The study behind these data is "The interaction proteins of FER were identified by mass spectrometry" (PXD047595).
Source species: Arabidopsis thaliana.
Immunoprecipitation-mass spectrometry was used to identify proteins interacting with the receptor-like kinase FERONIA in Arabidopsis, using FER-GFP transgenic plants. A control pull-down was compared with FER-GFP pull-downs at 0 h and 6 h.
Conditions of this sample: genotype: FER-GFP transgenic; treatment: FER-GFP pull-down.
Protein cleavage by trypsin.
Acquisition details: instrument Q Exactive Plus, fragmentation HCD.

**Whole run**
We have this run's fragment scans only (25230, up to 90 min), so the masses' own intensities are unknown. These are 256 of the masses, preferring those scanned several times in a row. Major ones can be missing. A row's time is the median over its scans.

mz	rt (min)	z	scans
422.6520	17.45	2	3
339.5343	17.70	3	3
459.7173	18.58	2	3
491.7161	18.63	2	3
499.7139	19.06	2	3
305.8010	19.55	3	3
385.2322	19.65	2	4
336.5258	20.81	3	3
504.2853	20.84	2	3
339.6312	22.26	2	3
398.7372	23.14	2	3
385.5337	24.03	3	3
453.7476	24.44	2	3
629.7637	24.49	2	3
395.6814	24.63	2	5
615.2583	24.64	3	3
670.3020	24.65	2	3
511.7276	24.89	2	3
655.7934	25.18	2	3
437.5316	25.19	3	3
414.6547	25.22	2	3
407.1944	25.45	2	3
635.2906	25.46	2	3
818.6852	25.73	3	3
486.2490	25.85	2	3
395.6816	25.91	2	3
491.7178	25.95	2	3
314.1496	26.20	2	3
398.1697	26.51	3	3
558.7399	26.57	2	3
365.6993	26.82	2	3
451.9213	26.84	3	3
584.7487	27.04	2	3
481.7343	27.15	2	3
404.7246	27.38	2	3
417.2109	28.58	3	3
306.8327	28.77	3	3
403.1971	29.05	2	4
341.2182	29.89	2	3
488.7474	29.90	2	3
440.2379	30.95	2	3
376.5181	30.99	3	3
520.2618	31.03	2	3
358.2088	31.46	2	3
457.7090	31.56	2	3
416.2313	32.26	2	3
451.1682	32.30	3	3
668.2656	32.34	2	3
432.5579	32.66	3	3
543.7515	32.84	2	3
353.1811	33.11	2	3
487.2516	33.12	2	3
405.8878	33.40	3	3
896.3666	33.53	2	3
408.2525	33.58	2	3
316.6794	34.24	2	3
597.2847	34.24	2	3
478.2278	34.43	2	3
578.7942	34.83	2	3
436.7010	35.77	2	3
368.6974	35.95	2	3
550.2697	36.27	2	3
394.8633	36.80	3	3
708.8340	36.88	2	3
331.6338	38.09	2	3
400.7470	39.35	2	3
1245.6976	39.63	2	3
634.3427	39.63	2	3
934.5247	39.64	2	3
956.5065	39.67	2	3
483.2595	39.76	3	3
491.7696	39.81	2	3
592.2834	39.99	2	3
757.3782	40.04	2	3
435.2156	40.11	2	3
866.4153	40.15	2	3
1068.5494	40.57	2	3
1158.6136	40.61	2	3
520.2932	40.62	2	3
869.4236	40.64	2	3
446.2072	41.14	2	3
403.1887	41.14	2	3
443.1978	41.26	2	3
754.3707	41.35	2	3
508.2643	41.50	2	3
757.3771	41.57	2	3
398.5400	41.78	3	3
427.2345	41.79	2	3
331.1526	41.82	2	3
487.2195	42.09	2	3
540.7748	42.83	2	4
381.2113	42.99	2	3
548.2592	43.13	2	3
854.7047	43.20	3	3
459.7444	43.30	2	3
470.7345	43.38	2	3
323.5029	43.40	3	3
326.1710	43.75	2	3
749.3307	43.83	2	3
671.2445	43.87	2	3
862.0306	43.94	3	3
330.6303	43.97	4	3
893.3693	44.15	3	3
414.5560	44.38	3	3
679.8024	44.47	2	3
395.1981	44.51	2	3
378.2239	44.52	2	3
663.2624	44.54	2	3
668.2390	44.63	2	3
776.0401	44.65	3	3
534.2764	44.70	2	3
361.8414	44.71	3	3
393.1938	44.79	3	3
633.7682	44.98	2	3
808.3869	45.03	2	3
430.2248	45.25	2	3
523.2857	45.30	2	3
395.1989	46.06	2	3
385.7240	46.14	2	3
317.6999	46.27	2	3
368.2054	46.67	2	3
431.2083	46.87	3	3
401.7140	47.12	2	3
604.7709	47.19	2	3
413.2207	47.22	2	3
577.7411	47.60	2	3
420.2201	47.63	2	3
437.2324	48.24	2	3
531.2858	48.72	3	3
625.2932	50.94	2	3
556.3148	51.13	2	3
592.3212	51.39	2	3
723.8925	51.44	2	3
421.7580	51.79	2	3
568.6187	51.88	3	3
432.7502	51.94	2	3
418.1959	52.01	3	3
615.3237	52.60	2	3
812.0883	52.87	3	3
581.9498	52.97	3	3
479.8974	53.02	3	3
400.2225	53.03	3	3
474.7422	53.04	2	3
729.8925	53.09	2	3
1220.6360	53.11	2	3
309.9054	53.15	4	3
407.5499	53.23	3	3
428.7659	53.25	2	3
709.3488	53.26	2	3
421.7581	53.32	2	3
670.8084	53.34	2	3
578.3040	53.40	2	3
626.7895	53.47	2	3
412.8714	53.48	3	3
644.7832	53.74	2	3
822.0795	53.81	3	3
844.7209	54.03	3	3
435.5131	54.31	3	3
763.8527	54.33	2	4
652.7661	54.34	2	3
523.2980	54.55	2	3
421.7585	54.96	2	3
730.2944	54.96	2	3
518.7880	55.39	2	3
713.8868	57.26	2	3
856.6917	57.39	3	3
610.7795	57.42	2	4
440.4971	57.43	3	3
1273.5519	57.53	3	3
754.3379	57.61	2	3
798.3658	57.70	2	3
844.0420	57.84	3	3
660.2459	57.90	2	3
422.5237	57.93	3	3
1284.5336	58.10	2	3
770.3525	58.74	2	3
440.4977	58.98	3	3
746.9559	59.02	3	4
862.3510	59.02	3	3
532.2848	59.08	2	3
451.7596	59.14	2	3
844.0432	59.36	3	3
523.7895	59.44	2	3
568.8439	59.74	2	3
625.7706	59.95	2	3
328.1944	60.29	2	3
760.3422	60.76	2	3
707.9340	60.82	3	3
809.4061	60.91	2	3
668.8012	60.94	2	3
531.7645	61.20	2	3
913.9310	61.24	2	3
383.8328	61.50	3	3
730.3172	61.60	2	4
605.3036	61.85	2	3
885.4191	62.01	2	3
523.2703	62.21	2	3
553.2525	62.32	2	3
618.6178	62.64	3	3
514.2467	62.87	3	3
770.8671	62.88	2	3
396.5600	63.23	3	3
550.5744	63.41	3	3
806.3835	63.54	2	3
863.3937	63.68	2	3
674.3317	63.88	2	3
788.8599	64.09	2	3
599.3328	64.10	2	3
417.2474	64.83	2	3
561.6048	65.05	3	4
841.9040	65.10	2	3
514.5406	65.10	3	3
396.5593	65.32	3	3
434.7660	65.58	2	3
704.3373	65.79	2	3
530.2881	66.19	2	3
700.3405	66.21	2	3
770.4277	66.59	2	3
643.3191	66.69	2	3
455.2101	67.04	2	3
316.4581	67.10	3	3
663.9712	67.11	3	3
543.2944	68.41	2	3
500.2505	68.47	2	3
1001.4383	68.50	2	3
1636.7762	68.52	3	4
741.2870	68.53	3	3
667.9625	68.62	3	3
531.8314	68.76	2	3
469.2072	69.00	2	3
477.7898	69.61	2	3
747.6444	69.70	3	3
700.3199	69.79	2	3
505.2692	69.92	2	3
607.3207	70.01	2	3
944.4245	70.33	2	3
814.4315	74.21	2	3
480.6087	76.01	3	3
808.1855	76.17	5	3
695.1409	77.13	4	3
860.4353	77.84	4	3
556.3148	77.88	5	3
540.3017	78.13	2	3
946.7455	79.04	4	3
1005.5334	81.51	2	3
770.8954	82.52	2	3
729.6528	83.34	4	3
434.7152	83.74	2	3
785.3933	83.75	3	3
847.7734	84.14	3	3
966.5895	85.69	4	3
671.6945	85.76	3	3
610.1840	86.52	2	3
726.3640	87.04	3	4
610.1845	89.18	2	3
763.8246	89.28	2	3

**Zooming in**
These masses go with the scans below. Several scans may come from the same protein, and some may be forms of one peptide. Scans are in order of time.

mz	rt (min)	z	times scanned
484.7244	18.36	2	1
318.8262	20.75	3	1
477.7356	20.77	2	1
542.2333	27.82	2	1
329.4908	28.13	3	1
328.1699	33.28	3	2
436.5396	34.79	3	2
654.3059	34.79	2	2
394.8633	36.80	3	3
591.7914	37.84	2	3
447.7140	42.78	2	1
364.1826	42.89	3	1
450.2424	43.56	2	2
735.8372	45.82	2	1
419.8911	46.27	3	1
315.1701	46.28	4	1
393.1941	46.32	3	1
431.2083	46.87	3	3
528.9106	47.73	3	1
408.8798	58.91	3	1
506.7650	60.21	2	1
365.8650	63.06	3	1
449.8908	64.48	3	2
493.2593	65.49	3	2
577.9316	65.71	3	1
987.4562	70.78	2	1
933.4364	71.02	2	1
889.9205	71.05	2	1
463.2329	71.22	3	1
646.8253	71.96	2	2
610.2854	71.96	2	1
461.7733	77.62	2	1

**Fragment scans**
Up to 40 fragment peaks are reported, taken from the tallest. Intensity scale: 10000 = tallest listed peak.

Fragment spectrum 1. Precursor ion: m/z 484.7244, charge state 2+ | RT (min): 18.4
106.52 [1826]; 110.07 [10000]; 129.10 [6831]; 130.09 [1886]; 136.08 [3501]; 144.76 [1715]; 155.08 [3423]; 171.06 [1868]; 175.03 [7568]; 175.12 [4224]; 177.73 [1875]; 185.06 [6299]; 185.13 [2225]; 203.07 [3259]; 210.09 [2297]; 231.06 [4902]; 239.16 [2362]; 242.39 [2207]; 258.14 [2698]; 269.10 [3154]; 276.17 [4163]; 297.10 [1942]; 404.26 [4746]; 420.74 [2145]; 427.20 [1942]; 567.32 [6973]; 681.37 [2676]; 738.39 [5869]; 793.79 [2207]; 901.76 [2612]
Matched peaks:
136.08 imm(Y)
175.12 y1
203.07 a2
231.06 b2
276.17 y2
404.26 y3
567.32 y4
681.37 y5
738.39 y6
Candidate peptides:
1. DDGNYKTR, 99%

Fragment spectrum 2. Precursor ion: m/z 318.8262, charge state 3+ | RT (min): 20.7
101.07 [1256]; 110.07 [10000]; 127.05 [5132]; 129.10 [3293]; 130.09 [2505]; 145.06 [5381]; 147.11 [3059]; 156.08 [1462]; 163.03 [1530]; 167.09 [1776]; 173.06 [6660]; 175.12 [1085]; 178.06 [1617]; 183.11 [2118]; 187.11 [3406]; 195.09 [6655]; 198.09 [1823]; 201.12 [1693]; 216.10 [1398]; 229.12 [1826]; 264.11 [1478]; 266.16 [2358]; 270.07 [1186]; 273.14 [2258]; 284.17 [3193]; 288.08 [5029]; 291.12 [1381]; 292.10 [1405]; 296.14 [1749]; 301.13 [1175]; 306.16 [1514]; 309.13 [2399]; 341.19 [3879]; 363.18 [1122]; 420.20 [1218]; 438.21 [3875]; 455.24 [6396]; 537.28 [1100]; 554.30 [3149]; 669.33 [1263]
Matched peaks:
110.07 imm(H)
129.10 y1-H2O
130.09 y1-NH3
147.11 y1
201.12 a2
229.12 b2
266.16 y2-H2O
284.17 y2
288.08 DGD internal
309.13 NGH internal
341.19 y3
438.21 y4-NH3
455.24 y4
537.28 y5-NH3
554.30 y5
669.33 y6
Candidate peptides:
1. LDGDVNGHK, 99%

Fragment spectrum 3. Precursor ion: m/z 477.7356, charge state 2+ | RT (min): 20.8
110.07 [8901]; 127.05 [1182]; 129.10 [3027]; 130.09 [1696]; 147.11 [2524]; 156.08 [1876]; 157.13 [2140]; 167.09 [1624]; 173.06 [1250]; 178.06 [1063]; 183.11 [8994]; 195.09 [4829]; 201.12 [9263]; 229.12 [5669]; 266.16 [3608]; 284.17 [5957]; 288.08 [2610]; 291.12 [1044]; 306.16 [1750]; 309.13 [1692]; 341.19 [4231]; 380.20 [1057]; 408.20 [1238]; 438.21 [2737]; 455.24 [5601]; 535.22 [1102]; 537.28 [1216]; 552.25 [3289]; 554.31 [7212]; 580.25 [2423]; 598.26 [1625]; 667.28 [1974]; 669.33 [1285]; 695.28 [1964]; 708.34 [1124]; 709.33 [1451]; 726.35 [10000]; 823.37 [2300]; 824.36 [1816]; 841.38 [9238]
Same neutral mass as scan 2, at another charge and at about the same time. Shared peaks include that scan's b2, y1, y2, y3, y4, y5 and y6.
Matched peaks:
110.07 imm(H)
129.10 y1-H2O
130.09 y1-NH3
147.11 y1
167.09 GH-CO internal
173.06 DG internal
195.09 GH internal
201.12 a2
229.12 b2
266.16 y2-H2O
284.17 y2
288.08 DGD internal
309.13 NGH internal
341.19 y3
408.20 VNGH internal
438.21 y4-NH3
455.24 y4
537.28 y5-NH3
554.31 y5
669.33 y6
708.34 y7-H2O
709.33 y7-NH3
726.35 y7
823.37 y8-H2O
824.36 y8-NH3
841.38 y8
Candidate peptides:
1. LDGDVNGHK, 99%

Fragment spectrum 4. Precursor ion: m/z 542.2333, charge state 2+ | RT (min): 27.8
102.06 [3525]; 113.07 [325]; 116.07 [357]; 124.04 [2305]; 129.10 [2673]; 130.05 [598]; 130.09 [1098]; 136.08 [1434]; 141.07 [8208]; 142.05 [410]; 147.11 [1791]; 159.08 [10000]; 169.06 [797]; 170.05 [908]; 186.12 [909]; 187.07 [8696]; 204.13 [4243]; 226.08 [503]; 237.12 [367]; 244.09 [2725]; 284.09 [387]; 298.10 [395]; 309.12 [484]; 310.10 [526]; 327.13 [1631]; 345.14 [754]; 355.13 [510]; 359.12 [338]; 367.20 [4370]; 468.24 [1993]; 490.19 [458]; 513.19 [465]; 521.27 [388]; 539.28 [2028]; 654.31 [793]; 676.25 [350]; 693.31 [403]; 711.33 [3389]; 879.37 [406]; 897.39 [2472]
Matched peaks:
102.06 imm(E)
129.10 y1-H2O
130.09 y1-NH3
136.08 imm(Y)
147.11 y1
159.08 a2
169.06 b2-H2O
186.12 y2-H2O
187.07 b2
204.13 y2
226.08 b3-H2O
244.09 b3
345.14 GDAT internal
355.13 b4-H2O
359.12 GEGD internal
367.20 y3
468.24 y4
521.27 y5-H2O
539.28 y5
654.31 y6
693.31 y7-H2O
711.33 y7
897.39 y9
Candidate peptides:
1. GEGEGDATYGK, 99%

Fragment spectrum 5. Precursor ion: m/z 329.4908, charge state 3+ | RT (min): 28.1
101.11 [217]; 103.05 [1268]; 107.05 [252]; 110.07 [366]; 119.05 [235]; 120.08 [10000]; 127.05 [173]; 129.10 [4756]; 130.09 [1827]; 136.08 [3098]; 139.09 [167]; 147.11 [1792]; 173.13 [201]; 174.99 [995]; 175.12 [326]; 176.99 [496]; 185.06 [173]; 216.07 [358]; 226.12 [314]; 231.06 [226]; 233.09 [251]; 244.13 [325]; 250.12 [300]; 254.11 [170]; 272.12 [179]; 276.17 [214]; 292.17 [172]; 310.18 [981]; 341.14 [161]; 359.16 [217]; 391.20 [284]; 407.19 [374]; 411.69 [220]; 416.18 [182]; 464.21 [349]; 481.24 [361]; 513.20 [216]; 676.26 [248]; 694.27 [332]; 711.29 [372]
Matched peaks:
101.11 imm(K)
120.08 imm(F)
129.10 y1-H2O
130.09 y1-NH3
136.08 imm(Y)
147.11 y1
231.06 DD internal
244.13 KD internal
276.17 b2
292.17 y2-H2O
310.18 y2
359.16 KDD internal
391.20 b3
407.19 y3-NH3
411.69 y7-NH3^2
416.18 KDDG internal
464.21 y4-NH3
481.24 y4
694.27 y6-NH3
711.29 y6
Candidate peptides:
1. FKDDGNYK, 99%

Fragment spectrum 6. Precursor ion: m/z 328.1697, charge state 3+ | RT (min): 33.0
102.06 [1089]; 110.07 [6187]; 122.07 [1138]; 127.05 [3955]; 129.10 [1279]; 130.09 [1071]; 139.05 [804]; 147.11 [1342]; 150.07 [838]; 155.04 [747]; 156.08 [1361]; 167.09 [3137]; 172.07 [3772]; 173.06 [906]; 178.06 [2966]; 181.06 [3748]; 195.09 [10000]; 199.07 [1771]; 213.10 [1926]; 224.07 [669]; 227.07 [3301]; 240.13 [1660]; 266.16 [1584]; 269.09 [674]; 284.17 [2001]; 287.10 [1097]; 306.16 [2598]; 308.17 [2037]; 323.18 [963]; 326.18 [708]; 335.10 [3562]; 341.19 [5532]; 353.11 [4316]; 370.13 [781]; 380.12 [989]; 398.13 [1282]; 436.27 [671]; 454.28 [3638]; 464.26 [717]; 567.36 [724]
Matched peaks:
102.06 a1
110.07 imm(H)
129.10 y1-H2O
130.09 y1-NH3
147.11 y1
227.07 b2-H2O
266.16 y2-H2O
284.17 y2
287.10 DGN internal
308.17 LGH internal
323.18 y3-H2O
341.19 y3
398.13 b4-H2O
436.27 y4-H2O
454.28 y4
567.36 y5
Candidate peptides:
1. EDGNILGHK, 99%

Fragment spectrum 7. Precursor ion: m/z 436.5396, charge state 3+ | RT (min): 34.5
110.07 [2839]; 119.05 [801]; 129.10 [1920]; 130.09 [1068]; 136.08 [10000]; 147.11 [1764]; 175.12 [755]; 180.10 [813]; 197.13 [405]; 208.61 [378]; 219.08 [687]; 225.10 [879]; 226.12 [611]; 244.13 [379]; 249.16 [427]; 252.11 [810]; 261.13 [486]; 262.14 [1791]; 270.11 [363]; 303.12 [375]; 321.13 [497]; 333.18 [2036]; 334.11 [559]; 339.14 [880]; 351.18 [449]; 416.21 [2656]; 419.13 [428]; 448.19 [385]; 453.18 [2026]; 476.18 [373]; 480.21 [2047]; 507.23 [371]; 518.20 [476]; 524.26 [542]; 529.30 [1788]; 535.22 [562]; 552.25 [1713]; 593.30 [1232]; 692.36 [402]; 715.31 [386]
Matched peaks:
110.07 imm(H)
129.10 y1-H2O
130.09 y1-NH3
136.08 imm(Y)
147.11 y1
219.08 M(ox)A internal
225.10 SH internal
244.13 y2-H2O
252.11 HN internal
261.13 IM(ox) internal
262.14 y2
321.13 b3-H2O
333.18 y3
334.11 M(ox)AD internal
339.14 b3
351.18 HNV internal
416.21 y4-CH4SO
453.18 b4
480.21 y4
524.26 a5
529.30 y5-CH4SO
535.22 b5-NH3
552.25 b5
593.30 y5
692.36 y6-CH4SO
Candidate peptides:
1. NSHNVYIM(ox)ADK, 99%

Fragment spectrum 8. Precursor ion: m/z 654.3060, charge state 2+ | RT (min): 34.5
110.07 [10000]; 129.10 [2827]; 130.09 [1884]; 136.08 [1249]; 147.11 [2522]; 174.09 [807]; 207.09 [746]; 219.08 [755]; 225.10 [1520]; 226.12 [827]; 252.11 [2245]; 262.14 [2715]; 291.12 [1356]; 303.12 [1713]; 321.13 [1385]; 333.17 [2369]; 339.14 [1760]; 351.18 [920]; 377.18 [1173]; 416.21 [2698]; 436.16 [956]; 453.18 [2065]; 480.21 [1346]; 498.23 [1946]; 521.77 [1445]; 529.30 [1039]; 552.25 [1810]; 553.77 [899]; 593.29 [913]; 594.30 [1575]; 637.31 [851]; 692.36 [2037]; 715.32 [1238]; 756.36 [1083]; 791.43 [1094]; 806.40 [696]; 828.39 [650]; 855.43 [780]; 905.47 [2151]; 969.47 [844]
The same neutral mass as scan 7, in a different charge state and at about the same time. Recurring here: that scan's b3, b4, b5, y1, y2, y3, y4 and y5.
Matched peaks:
110.07 imm(H)
129.10 y1-H2O
130.09 y1-NH3
136.08 imm(Y)
147.11 y1
174.09 a2
207.09 SH-H2O internal
219.08 M(ox)A internal
225.10 SH internal
252.11 HN internal
262.14 y2
321.13 b3-H2O
333.17 y3
339.14 b3
351.18 HNV internal
377.18 NVY internal
416.21 y4-CH4SO
436.16 b4-NH3
453.18 b4
480.21 y4
521.77 y9-CH4SO^2
529.30 y5-CH4SO
552.25 b5
553.77 y9^2
593.29 y5
692.36 y6-CH4SO
715.32 b6
756.36 y6
791.43 y7-CH4SO
828.39 b7
855.43 y7
905.47 y8-CH4SO
969.47 y8
Candidate peptides:
1. NSHNVYIM(ox)ADK, 99%

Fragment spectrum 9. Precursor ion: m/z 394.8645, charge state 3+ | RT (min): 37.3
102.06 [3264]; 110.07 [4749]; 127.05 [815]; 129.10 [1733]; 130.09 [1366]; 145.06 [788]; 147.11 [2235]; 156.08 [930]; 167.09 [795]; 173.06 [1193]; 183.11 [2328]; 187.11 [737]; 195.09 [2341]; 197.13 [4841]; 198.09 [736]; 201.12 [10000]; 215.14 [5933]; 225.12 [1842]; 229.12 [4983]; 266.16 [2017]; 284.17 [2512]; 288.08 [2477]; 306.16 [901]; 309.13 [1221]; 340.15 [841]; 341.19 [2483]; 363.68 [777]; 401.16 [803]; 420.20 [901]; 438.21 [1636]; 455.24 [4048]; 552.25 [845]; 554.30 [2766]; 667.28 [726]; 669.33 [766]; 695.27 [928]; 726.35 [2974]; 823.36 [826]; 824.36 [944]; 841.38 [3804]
Against scan 2, this peptide measures about 228.11 Da heavier. Recurring here: scan 2's y1, y2, y3, y4, y5 and y6.
Matched peaks:
102.06 imm(E)
110.07 imm(H)
129.10 y1-H2O
130.09 y1-NH3
145.06 DG-CO internal
147.11 y1
167.09 GH-CO internal
173.06 DG internal
195.09 GH internal
201.12 a2
229.12 b2
266.16 y2-H2O
284.17 y2
288.08 DGD internal
309.13 NGH internal
341.19 y3
363.68 y7^2
401.16 LDGD internal
438.21 y4-NH3
455.24 y4
554.30 y5
669.33 y6
726.35 y7
823.36 y8-H2O
841.38 y8
Candidate peptides:
1. VELDGDVNGHK, 99%

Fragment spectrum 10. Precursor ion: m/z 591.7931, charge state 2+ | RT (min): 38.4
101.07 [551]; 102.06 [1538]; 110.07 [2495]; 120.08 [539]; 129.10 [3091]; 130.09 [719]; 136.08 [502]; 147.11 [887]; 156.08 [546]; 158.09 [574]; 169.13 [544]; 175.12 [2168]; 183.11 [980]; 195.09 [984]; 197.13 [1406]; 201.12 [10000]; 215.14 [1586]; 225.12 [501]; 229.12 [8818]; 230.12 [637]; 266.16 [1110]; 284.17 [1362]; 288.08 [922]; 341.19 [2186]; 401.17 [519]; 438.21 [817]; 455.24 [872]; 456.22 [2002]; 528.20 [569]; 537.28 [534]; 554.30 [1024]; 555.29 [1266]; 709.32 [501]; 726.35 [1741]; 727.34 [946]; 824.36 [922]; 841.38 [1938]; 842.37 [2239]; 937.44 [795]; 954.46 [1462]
The same neutral mass as scan 9, at another charge. Recurring here: scan 9's b2, y1, y2, y3, y4, y5, y7 and y8.
Matched peaks:
102.06 imm(E)
110.07 imm(H)
129.10 y1-H2O
130.09 y1-NH3
147.11 y1
195.09 GH internal
201.12 a2
229.12 b2
266.16 y2-H2O
284.17 y2
288.08 DGD internal
341.19 y3
401.17 LDGD internal
438.21 y4-NH3
455.24 y4
537.28 y5-NH3
554.30 y5
709.32 y7-NH3
726.35 y7
824.36 y8-NH3
841.38 y8
937.44 y9-NH3
954.46 y9
Candidate peptides:
1. VELDGDVNGHK, 99%

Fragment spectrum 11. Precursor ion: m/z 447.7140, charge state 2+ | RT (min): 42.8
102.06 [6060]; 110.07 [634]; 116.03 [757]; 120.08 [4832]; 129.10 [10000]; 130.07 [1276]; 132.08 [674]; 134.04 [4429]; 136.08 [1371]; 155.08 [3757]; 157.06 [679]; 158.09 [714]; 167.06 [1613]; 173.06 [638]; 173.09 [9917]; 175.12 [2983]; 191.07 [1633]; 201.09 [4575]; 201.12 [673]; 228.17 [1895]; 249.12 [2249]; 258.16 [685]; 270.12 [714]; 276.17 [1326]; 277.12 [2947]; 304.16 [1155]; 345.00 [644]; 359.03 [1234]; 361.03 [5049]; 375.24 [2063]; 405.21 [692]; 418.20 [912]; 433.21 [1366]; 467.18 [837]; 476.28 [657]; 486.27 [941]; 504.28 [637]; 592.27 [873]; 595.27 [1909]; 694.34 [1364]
Matched peaks:
102.06 imm(E)
116.03 y1-H2O
120.08 imm(F)
134.04 y1
173.06 y2-H2O
173.09 a2
191.07 y2
201.09 b2
375.24 VKF internal
405.21 KFE internal
467.18 y4
504.28 EVKF internal
595.27 y5
694.34 y6
Candidate peptides:
1. AEVKFEGD, 99%

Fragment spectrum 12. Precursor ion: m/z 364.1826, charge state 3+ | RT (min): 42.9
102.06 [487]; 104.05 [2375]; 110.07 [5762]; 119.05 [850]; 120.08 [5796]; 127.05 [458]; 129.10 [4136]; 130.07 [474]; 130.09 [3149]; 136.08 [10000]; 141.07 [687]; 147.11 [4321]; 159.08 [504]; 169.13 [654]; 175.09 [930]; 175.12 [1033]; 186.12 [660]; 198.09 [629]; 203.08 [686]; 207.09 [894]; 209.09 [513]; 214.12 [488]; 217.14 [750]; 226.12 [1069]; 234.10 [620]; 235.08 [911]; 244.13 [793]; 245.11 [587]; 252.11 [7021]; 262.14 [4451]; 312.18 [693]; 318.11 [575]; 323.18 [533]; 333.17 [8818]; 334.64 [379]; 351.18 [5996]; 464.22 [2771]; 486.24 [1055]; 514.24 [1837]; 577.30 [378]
Matched peaks:
104.05 imm(M)
110.07 imm(H)
129.10 y1-H2O
130.09 y1-NH3
136.08 imm(Y)
147.11 y1
175.09 MA-CO internal
186.12 NV-CO internal
203.08 MA internal
214.12 NV internal
234.10 b2-H2O
235.08 b2-NH3
244.13 y2-H2O
245.11 y2-NH3
252.11 b2
262.14 y2
318.11 MAD internal
323.18 a3
333.17 b3-H2O
351.18 b3
464.22 y4
486.24 a4
514.24 b4
577.30 y5
Candidate peptides:
1. HNVYIMADK, 99%

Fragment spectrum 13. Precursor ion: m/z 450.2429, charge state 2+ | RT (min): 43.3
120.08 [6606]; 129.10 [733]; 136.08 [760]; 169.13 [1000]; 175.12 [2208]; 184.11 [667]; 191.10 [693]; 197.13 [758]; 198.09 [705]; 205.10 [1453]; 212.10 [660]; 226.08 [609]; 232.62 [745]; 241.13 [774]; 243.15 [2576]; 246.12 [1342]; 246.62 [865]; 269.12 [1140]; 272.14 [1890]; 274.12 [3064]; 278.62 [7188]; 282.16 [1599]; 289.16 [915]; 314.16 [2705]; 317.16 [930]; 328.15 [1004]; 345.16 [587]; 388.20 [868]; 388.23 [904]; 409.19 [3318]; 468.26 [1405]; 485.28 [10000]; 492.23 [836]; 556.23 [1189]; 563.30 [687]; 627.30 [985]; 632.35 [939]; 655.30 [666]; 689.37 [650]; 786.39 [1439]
Matched peaks:
272.14 b2
278.62 b4^2
328.15 b5^2
409.19 b3
492.23 b4-CH4SO
556.23 b4
627.30 a5
655.30 b5
Candidate peptides:
1. RDHM(ox)VLL, 90%

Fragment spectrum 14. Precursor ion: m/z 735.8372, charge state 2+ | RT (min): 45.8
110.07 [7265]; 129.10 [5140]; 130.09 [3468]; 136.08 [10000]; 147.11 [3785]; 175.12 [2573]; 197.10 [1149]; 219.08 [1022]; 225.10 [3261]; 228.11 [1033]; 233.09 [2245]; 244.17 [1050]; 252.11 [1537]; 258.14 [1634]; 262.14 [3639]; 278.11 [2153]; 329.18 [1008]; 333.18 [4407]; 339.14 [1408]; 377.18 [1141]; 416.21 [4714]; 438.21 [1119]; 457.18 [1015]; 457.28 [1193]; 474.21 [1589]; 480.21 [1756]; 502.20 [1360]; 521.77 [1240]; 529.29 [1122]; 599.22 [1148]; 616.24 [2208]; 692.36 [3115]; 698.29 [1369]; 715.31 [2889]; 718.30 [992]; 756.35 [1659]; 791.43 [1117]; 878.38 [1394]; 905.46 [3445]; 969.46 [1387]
Relative to scan 8, the neutral mass is about 163.06 Da heavier. The peaks in common include that scan's y1, y2, y3, y4, y6 and y8. Moved by the same mass: scan 8's b3 to 502.20 (b4 here), b4 to 616.24 (b5 here), b5 to 715.31 (b6 here), b6 to 878.38 (b7 here).
Matched peaks:
110.07 imm(H)
129.10 y1-H2O
130.09 y1-NH3
136.08 imm(Y)
147.11 y1
197.10 SH-CO internal
219.08 M(ox)A internal
225.10 SH internal
252.11 HN internal
262.14 y2
278.11 b2
333.18 y3
339.14 NSH internal
377.18 NVY internal
416.21 y4-CH4SO
438.21 SHNV internal
474.21 a4
480.21 y4
502.20 b4
529.29 y5-CH4SO
599.22 b5-NH3
616.24 b5
692.36 y6-CH4SO
698.29 b6-NH3
715.31 b6
756.35 y6
791.43 y7-CH4SO
878.38 b7
969.46 y8
Candidate peptides:
1. YNSHNVYIM(ox)ADK, 99%

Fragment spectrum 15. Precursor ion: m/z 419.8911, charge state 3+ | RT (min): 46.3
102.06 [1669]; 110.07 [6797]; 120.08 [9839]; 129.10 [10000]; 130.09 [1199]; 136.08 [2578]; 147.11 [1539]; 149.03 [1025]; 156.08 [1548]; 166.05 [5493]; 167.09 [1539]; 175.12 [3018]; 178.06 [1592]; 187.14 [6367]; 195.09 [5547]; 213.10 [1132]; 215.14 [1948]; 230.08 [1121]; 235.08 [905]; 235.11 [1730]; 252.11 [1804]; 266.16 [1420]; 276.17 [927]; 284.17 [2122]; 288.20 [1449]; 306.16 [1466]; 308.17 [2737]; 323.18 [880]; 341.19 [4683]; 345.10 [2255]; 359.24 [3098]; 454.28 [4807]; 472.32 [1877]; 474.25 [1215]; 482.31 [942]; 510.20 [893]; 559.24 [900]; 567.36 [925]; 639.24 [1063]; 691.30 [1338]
Against scan 6, this peptide measures about 275.16 Da heavier. Recurring here: scan 6's y1, y2, y3, y4 and y5.
Matched peaks:
102.06 imm(E)
110.07 imm(H)
120.08 imm(F)
129.10 y1-H2O
130.09 y1-NH3
147.11 y1
252.11 b4-NH3^2
266.16 y2-H2O
276.17 b2
284.17 y2
308.17 LGH internal
323.18 y3-H2O
341.19 y3
454.28 y4
567.36 y5
691.30 b6
Candidate peptides:
1. FKEDGNILGHK, 99%

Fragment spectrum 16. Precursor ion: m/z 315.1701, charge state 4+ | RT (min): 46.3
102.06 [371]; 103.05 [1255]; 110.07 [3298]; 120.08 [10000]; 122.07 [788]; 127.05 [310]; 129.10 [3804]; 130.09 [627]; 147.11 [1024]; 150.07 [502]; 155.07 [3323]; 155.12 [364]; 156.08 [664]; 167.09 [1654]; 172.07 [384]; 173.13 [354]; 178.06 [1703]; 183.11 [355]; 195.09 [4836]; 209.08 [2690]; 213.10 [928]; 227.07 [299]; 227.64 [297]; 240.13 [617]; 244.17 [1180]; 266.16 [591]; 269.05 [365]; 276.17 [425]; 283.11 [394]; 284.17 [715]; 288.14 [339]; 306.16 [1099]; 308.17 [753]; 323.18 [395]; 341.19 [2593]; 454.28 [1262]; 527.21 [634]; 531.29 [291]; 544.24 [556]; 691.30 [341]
Same neutral mass as scan 15, in a different charge state and at about the same time. Shared peaks include scan 15's b2, b6, y1, y2, y3 and y4.
Matched peaks:
102.06 imm(E)
110.07 imm(H)
120.08 imm(F)
129.10 y1-H2O
130.09 y1-NH3
147.11 y1
227.64 y4^2
266.16 y2-H2O
276.17 b2
284.17 y2
308.17 LGH internal
323.18 y3-H2O
341.19 y3
454.28 y4
691.30 b6
Candidate peptides:
1. FKEDGNILGHK, 99%

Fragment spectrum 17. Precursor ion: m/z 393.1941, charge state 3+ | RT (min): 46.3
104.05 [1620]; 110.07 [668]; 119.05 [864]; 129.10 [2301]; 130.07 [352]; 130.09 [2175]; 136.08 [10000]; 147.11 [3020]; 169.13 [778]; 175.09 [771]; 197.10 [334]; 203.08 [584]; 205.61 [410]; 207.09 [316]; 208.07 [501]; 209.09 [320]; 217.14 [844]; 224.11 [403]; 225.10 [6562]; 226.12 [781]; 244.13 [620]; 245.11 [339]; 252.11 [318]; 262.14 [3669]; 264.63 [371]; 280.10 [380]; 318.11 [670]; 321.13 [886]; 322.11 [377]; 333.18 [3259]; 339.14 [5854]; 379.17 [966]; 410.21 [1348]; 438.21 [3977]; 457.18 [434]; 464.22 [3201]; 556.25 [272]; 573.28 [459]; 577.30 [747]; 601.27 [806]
Against scan 12, this peptide measures about 87.03 Da heavier. The peaks in common include that scan's y1, y2, y4 and y5. Shifted by that mass: scan 12's b2 to 339.14 (b3 here), b3 to 438.21 (b4 here), b4 to 601.27 (b5 here).
Matched peaks:
104.05 imm(M)
110.07 imm(H)
129.10 y1-H2O
130.09 y1-NH3
136.08 imm(Y)
147.11 y1
175.09 MA-CO internal
197.10 a2
203.08 MA internal
207.09 b2-H2O
224.11 HN-CO internal
225.10 b2
244.13 y2-H2O
245.11 y2-NH3
252.11 HN internal
262.14 y2
318.11 MAD internal
321.13 b3-H2O
322.11 b3-NH3
333.18 y3
339.14 b3
410.21 a4
438.21 b4
464.22 y4
573.28 a5
577.30 y5
601.27 b5
Candidate peptides:
1. SHNVYIMADK, 99%

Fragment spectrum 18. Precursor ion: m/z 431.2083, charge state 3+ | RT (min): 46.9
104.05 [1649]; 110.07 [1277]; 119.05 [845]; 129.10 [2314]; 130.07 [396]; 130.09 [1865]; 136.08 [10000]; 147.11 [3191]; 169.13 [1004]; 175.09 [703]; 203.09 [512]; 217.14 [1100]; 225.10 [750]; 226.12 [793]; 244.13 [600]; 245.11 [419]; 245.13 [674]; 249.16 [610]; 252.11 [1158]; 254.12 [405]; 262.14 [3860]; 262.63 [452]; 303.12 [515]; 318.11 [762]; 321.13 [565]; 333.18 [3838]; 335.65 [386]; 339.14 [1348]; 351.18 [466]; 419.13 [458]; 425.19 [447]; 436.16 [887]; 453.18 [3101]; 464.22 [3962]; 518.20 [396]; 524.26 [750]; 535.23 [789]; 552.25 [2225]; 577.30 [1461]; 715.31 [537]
Compared with scan 7, the neutral mass is about 15.99 Da lighter. The peaks in common include scan 7's b3, b4, b5, y1, y2 and y3. Moved by the same mass: scan 7's y4 to 464.22, y5 to 577.30.
Matched peaks:
104.05 imm(M)
110.07 imm(H)
129.10 y1-H2O
130.09 y1-NH3
136.08 imm(Y)
147.11 y1
175.09 MA-CO internal
203.09 MA internal
225.10 SH internal
244.13 y2-H2O
252.11 HN internal
262.14 y2
318.11 MAD internal
321.13 b3-H2O
333.18 y3
339.14 b3
351.18 HNV internal
425.19 a4
436.16 b4-NH3
453.18 b4
464.22 y4
524.26 a5
535.23 b5-NH3
552.25 b5
577.30 y5
715.31 b6
Candidate peptides:
1. NSHNVYIMADK, 99%

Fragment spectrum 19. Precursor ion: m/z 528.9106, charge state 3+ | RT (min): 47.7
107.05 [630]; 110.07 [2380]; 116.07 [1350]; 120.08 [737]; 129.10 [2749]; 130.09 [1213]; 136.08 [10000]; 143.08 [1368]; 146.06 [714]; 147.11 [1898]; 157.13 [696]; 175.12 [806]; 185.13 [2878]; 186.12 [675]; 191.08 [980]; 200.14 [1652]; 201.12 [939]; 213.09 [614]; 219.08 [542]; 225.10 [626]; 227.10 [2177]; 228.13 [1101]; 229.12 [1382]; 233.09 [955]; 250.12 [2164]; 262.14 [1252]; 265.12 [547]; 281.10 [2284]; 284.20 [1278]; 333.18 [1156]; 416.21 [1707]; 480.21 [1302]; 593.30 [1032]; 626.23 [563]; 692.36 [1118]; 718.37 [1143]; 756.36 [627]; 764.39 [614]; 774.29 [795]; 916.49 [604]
Compared with scan 14, the neutral mass is about 114.05 Da heavier. The peaks in common include scan 14's y1, y2, y3, y4 and y6.
Matched peaks:
110.07 imm(H)
129.10 y1-H2O
130.09 y1-NH3
136.08 imm(Y)
147.11 y1
191.08 M(ox)A-CO internal
219.08 M(ox)A internal
225.10 SH internal
250.12 a2
262.14 y2
333.18 y3
416.21 y4-CH4SO
480.21 y4
593.30 y5
692.36 y6-CH4SO
756.36 y6
Candidate peptides:
1. NYNSHNVYIM(ox)ADK, 99%

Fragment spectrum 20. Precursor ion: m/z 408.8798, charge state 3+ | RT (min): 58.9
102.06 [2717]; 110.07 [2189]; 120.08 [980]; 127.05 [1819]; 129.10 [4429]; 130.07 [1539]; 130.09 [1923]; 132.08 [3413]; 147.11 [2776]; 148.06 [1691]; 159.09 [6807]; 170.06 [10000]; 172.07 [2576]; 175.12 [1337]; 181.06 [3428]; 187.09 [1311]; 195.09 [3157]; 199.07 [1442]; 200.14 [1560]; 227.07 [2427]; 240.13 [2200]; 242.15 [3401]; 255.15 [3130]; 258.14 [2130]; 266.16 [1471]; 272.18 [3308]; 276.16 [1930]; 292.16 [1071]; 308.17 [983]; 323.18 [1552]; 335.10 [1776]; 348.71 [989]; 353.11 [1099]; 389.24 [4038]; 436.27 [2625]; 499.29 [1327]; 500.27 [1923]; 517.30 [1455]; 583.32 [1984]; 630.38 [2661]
Matched peaks:
102.06 a1
110.07 imm(H)
148.06 y1
227.07 b2-H2O
292.16 y5^2
348.71 y6^2
389.24 y3
583.32 y5
Candidate peptides:
1. EDGNILGHKLE, 60%
2. none of these, 40%

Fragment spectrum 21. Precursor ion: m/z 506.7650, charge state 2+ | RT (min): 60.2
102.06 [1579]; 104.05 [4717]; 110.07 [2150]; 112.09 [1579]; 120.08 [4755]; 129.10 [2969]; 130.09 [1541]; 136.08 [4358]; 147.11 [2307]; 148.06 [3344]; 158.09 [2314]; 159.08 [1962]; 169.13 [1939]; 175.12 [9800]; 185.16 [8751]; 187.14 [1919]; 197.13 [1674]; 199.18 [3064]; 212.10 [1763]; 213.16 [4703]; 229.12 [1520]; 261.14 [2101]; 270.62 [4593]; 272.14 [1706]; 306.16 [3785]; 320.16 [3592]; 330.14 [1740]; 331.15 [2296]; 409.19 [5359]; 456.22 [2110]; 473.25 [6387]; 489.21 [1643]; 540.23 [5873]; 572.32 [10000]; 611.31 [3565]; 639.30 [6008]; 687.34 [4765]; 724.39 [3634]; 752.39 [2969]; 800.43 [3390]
Matched peaks:
102.06 imm(E)
104.05 imm(M)
110.07 imm(H)
112.09 imm(R-NH3)
148.06 y1
261.14 y2
270.62 b4^2
272.14 b2
320.16 b5^2
409.19 b3
540.23 b4
611.31 a5
639.30 b5
724.39 a6
752.39 b6
Candidate peptides:
1. RDHMVLLE, 99%

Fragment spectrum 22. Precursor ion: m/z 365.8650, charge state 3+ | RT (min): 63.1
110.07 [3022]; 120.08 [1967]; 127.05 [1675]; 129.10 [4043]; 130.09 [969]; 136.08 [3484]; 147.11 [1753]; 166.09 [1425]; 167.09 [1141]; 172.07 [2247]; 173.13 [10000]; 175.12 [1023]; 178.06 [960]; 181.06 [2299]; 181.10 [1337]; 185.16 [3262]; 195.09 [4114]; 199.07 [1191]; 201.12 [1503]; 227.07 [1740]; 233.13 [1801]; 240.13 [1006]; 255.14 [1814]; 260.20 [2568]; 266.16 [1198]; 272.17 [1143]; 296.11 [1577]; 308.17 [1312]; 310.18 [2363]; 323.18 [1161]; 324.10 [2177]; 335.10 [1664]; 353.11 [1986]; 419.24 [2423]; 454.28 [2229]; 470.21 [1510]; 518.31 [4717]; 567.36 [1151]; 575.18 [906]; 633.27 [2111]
Against scan 6, the neutral mass is about 113.09 Da heavier. Shifted by that mass: scan 6's y1 to 260.20 (y2 here), y3 to 454.28 (y4 here), y4 to 567.36 (y5 here).
Matched peaks:
110.07 imm(H)
227.07 b2-H2O
260.20 y2
454.28 y4
567.36 y5
Candidate peptides:
1. EDGNILGHKL, 70%
2. none of these, 30%

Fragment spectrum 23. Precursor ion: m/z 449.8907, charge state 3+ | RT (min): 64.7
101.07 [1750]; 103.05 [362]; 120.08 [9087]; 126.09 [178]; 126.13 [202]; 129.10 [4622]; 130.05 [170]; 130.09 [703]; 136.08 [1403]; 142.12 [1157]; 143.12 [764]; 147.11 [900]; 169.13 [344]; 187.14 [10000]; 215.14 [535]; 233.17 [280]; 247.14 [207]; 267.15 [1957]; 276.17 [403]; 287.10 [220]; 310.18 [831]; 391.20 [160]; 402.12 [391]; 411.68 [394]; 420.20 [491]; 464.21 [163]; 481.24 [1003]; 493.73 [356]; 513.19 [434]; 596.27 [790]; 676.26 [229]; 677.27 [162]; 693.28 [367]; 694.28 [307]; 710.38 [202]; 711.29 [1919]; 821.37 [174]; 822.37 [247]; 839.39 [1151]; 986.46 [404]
Relative to scan 5, the neutral mass is about 361.20 Da heavier. Recurring here: scan 5's y1, y2, y4 and y6.
Matched peaks:
120.08 imm(F)
129.10 y1-H2O
130.09 y1-NH3
136.08 imm(Y)
147.11 y1
187.14 a2
215.14 b2
276.17 FK internal
287.10 DGN internal
310.18 y2
391.20 FKD internal
402.12 DDGN internal
411.68 y7-NH3^2
420.20 y7^2
464.21 y4-NH3
481.24 y4
493.73 y8^2
596.27 y5
693.28 y6-H2O
711.29 y6
821.37 y7-H2O
822.37 y7-NH3
839.39 y7
986.46 y8
Candidate peptides:
1. TIFFKDDGNYK, 99%

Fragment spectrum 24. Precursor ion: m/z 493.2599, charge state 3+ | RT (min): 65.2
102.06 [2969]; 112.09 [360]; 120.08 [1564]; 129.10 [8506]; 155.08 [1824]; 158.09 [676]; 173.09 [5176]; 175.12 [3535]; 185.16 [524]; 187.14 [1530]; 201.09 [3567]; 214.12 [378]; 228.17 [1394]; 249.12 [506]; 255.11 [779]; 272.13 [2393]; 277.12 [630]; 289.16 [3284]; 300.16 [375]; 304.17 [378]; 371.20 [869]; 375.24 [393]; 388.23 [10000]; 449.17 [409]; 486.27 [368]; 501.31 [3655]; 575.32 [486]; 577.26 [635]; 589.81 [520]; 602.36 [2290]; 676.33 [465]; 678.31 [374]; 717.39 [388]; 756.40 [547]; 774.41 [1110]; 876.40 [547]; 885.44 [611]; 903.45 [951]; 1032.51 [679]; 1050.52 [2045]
Compared with scan 11, the neutral mass is about 583.34 Da heavier. The peaks in common include scan 11's b2. Shifted by that mass: that scan's y1 to 717.39 (y6 here), y2 to 774.41 (y7 here), y4 to 1050.52 (y9 here).
Matched peaks:
102.06 imm(E)
112.09 imm(R-NH3)
120.08 imm(F)
158.09 y1-NH3
173.09 a2
175.12 y1
201.09 b2
214.12 VN internal
228.17 VK internal
249.12 FE-CO internal
272.13 y2-NH3
277.12 FE internal
289.16 y2
300.16 b3
371.20 y3-NH3
375.24 VKF internal
388.23 y3
449.17 FEGD internal
501.31 y4
575.32 b5
589.81 y10^2
602.36 y5
717.39 y6
756.40 y7-H2O
774.41 y7
876.40 b8
885.44 y8-H2O
903.45 y8
1032.51 y9-H2O
1050.52 y9
Candidate peptides:
1. AEVKFEGDTLVNR, 99%

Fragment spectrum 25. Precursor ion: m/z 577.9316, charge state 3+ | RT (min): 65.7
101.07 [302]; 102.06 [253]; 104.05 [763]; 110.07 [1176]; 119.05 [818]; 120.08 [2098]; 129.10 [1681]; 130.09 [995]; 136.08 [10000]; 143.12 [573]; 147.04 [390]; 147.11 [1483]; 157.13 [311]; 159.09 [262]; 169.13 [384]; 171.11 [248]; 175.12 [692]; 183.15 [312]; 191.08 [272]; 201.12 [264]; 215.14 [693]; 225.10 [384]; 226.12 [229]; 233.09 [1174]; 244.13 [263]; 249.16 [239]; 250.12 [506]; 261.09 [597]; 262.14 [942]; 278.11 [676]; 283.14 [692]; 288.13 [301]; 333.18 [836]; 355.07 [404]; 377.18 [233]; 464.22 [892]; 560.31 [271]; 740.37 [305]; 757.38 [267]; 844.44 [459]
Against scan 18, this peptide measures about 440.17 Da heavier. Recurring here: that scan's y1, y2, y3 and y4.
Matched peaks:
104.05 imm(M)
110.07 imm(H)
129.10 y1-H2O
130.09 y1-NH3
136.08 imm(Y)
147.11 y1
225.10 SH internal
244.13 y2-H2O
250.12 a2
261.09 b2-NH3
262.14 y2
278.11 b2
333.18 y3
377.18 NVY internal
464.22 y4
740.37 y6
Candidate peptides:
1. YNYNSHNVYIMADK, 90%

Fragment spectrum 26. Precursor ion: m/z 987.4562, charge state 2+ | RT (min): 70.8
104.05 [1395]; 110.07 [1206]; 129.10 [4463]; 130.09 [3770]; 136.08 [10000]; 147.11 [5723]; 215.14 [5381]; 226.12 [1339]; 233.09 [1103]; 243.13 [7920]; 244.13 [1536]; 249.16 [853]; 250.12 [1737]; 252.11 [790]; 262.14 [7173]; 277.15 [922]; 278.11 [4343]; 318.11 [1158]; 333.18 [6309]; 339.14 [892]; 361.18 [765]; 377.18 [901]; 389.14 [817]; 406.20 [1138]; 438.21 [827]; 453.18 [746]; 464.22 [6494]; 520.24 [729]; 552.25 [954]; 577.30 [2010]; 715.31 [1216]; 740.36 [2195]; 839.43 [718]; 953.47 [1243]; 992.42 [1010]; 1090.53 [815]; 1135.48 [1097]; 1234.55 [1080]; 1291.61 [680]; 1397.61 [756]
Compared with scan 25, the neutral mass is about 242.12 Da heavier. Shared peaks include that scan's y1, y2, y3, y4 and y6. Moved by the same mass: scan 25's b2 to 520.24 (b4 here).
Matched peaks:
104.05 imm(M)
110.07 imm(H)
129.10 y1-H2O
130.09 y1-NH3
136.08 imm(Y)
147.11 y1
215.14 a2
243.13 b2
244.13 y2-H2O
249.16 YI-CO internal
250.12 YN-CO internal
252.11 HN internal
262.14 y2
277.15 YI internal
278.11 YN internal
318.11 MAD internal
333.18 y3
339.14 NSH internal
377.18 NVY internal
406.20 b3
438.21 SHNV internal
453.18 NSHN internal
464.22 y4
520.24 b4
577.30 y5
740.36 y6
839.43 y7
953.47 y8
1090.53 y9
1135.48 b9
1234.55 b10
1291.61 y11
1397.61 b11
Candidate peptides:
1. LEYNYNSHNVYIMADK, 99%

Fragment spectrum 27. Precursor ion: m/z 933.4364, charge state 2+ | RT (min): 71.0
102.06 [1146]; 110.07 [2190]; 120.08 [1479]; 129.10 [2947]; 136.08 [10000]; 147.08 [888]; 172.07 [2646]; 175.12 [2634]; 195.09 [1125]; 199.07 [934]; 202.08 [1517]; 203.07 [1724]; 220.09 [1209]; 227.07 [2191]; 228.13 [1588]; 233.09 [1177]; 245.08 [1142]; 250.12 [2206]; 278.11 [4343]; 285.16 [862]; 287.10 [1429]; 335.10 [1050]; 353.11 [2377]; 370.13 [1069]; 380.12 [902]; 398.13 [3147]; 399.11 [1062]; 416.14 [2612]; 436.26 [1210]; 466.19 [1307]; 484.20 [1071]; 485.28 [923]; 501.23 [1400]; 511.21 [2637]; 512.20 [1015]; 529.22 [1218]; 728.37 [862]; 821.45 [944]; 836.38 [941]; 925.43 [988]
Matched peaks:
102.06 a1
110.07 imm(H)
136.08 imm(Y)
172.07 GN internal
195.09 GH internal
202.08 y2-H2O
203.07 y2-NH3
220.09 y2
227.07 b2-H2O
228.13 NI internal
245.08 b2
250.12 YN-CO internal
278.11 YN internal
285.16 GNI internal
287.10 DGN internal
398.13 b4-H2O
399.11 b4-NH3
416.14 b4
436.26 LGHK internal
501.23 a5
511.21 b5-H2O
529.22 b5
836.38 b8
Candidate peptides:
1. EDGNILGHKLEYNYNS, 90%

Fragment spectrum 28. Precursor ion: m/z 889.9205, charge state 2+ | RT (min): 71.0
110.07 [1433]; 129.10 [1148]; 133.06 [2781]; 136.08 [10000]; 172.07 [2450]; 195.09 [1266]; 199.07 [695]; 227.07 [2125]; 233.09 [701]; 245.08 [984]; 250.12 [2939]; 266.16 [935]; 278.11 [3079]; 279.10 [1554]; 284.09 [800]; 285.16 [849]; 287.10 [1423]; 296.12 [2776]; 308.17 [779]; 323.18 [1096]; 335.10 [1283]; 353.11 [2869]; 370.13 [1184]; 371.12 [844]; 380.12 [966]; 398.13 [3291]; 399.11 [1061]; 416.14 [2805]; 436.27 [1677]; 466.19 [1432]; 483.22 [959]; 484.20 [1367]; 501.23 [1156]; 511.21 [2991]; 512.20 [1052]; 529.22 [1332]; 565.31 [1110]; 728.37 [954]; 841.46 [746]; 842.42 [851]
Compared with scan 27, this peptide measures about 87.03 Da lighter. The peaks in common include scan 27's b2, b4 and b5. Moved by the same mass: scan 27's y2 to 133.06 (y1 here).
Matched peaks:
110.07 imm(H)
133.06 y1
136.08 imm(Y)
172.07 GN internal
195.09 GH internal
227.07 b2-H2O
245.08 b2
266.16 HK internal
278.11 y2-H2O
279.10 y2-NH3
284.09 b3-H2O
285.16 GNI internal
287.10 DGN internal
296.12 y2
308.17 LGH internal
323.18 GHK internal
398.13 b4-H2O
399.11 b4-NH3
416.14 b4
436.27 LGHK internal
501.23 a5
511.21 b5-H2O
529.22 b5
Candidate peptides:
1. EDGNILGHKLEYNYN, 90%

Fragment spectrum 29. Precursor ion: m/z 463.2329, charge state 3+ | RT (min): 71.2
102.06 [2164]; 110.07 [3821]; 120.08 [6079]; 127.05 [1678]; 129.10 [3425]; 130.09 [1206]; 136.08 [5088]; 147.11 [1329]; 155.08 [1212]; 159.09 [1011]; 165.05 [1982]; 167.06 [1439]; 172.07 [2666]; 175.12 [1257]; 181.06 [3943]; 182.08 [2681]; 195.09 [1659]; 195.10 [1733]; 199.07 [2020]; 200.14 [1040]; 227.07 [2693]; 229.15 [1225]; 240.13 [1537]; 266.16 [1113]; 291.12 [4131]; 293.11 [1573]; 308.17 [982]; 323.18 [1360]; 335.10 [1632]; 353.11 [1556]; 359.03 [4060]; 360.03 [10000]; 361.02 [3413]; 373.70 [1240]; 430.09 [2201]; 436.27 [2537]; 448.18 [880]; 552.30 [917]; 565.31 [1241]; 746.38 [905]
Matched peaks:
102.06 a1
110.07 imm(H)
136.08 imm(Y)
182.08 y1
227.07 b2-H2O
293.11 y2-H2O
308.17 LGH internal
323.18 GHK internal
373.70 y6^2
436.27 LGHK internal
552.30 y4
746.38 y6
Candidate peptides:
1. EDGNILGHKLEY, 70%
2. none of these, 30%

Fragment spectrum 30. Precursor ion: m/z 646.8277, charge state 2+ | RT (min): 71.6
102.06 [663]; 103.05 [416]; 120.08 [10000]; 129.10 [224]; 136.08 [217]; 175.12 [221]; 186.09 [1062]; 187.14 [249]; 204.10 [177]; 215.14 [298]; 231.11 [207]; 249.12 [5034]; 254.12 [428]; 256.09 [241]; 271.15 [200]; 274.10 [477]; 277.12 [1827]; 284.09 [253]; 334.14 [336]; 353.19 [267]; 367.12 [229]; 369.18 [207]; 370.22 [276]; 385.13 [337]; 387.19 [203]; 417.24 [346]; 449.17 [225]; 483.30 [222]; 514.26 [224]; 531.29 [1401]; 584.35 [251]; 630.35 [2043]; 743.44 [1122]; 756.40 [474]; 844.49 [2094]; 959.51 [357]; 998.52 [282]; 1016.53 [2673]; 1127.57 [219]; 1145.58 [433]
Matched peaks:
102.06 imm(E)
120.08 imm(F)
187.14 TL-CO internal
215.14 TL internal
249.12 a2
256.09 GDT-H2O internal
271.15 NR internal
274.10 GDT internal
277.12 b2
334.14 b3
370.22 VNR internal
387.19 GDTL internal
417.24 y3
449.17 b4
483.30 LVNR internal
514.26 y4-NH3
531.29 y4
630.35 y5
743.44 y6
844.49 y7
959.51 y8
998.52 y9-H2O
1016.53 y9
Candidate peptides:
1. FEGDTLVNRIE, 99%

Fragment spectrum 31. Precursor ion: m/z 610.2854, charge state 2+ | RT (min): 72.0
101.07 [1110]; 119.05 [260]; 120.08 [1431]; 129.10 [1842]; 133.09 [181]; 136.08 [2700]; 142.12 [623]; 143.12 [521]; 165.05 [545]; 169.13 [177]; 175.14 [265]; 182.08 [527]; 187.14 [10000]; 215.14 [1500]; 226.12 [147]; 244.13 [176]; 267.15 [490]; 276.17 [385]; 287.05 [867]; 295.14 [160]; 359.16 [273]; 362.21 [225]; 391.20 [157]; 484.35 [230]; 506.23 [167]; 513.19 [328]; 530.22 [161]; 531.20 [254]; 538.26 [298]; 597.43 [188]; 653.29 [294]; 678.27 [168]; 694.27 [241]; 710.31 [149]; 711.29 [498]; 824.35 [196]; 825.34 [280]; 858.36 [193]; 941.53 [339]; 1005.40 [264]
Against scan 23, this peptide measures about 128.09 Da lighter. Shared peaks include that scan's b2. Moved by the same mass: scan 23's y2 to 182.08 (y1 here), y7 to 711.29 (y6 here), y8 to 858.36 (y7 here).
Matched peaks:
120.08 imm(F)
136.08 imm(Y)
182.08 y1
187.14 a2
215.14 b2
244.13 KD internal
267.15 FF-CO internal
276.17 FK internal
295.14 FF internal
359.16 KDD internal
362.21 b3
391.20 FKD internal
506.23 FKDD internal
538.26 FFKD internal
694.27 y6-NH3
711.29 y6
858.36 y7
Candidate peptides:
1. TIFFKDDGNY, 65%
2. none of these, 35%

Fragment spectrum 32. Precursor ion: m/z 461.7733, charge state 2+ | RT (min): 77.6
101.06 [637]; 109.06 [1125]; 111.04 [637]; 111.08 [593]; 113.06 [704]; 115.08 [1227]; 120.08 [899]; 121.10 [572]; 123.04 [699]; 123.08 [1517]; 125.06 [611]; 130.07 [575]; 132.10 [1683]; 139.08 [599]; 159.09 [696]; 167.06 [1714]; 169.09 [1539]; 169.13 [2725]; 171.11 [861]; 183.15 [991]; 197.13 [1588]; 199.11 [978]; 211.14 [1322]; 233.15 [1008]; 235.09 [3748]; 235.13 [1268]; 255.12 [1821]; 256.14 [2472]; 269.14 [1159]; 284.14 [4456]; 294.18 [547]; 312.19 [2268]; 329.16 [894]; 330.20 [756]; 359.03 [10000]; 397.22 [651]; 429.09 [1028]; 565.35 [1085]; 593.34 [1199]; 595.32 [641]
Matched peaks:
132.10 y1
159.09 imm(W)
183.15 a2
211.14 b2
233.15 y2
312.19 y3-H2O
330.20 y3
565.35 a5
593.34 b5
595.32 y5-H2O
Candidate peptides:
1. LPVPWPTL, 95%

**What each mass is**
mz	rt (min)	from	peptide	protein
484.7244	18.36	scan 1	DDGNYKTR	GFP
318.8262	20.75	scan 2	LDGDVNGHK	GFP
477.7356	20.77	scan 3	LDGDVNGHK	GFP
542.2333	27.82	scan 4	GEGEGDATYGK	GFP
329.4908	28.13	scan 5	FKDDGNYK	GFP
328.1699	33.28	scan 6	EDGNILGHK	GFP
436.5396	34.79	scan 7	NSHNVYIM(ox)ADK	GFP
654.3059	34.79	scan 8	NSHNVYIM(ox)ADK	GFP
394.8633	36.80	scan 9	VELDGDVNGHK	GFP
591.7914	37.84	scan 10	VELDGDVNGHK	GFP
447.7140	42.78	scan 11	AEVKFEGD	GFP
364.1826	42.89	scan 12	HNVYIMADK	GFP
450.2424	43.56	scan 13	RDHM(ox)VLL	GFP
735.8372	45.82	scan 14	YNSHNVYIM(ox)ADK	GFP
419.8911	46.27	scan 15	FKEDGNILGHK	GFP
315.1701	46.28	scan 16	FKEDGNILGHK	GFP
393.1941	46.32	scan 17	SHNVYIMADK	GFP
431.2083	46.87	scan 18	NSHNVYIMADK	GFP
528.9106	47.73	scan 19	NYNSHNVYIM(ox)ADK	GFP
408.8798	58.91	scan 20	EDGNILGHKLE (uncertain)	GFP, if the peptide is right
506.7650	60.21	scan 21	RDHMVLLE	GFP
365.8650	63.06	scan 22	EDGNILGHKL (uncertain)	GFP, if the peptide is right
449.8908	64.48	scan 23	TIFFKDDGNYK	GFP
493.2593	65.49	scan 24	AEVKFEGDTLVNR	GFP
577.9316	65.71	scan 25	YNYNSHNVYIMADK	GFP
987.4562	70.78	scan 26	LEYNYNSHNVYIMADK	GFP
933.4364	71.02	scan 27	EDGNILGHKLEYNYNS	GFP
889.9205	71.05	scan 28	EDGNILGHKLEYNYN	GFP
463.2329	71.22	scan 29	EDGNILGHKLEY (uncertain)	GFP, if the peptide is right
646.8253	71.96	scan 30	FEGDTLVNRIE	GFP
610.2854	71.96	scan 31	TIFFKDDGNY (uncertain)	GFP, if the peptide is right
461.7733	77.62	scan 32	LPVPWPTL	GFP

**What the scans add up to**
- Scans 1, 2, 3, 4, 5, 6, 7, 8, 9, 10, 11, 12, 13, 14, 15, 16, 17, 18, 19, 21, 23, 24, 25, 26, 27, 28, 30 and 32: 23 peptides of Green fluorescent protein (GFP, P42212, Aequorea victoria). These scans cover residues 16-26, 31-41, 53-60, 97-124, 130-156 and 215-222 of its 238 residues. Scans 20, 22, 29 and 31 may belong here too.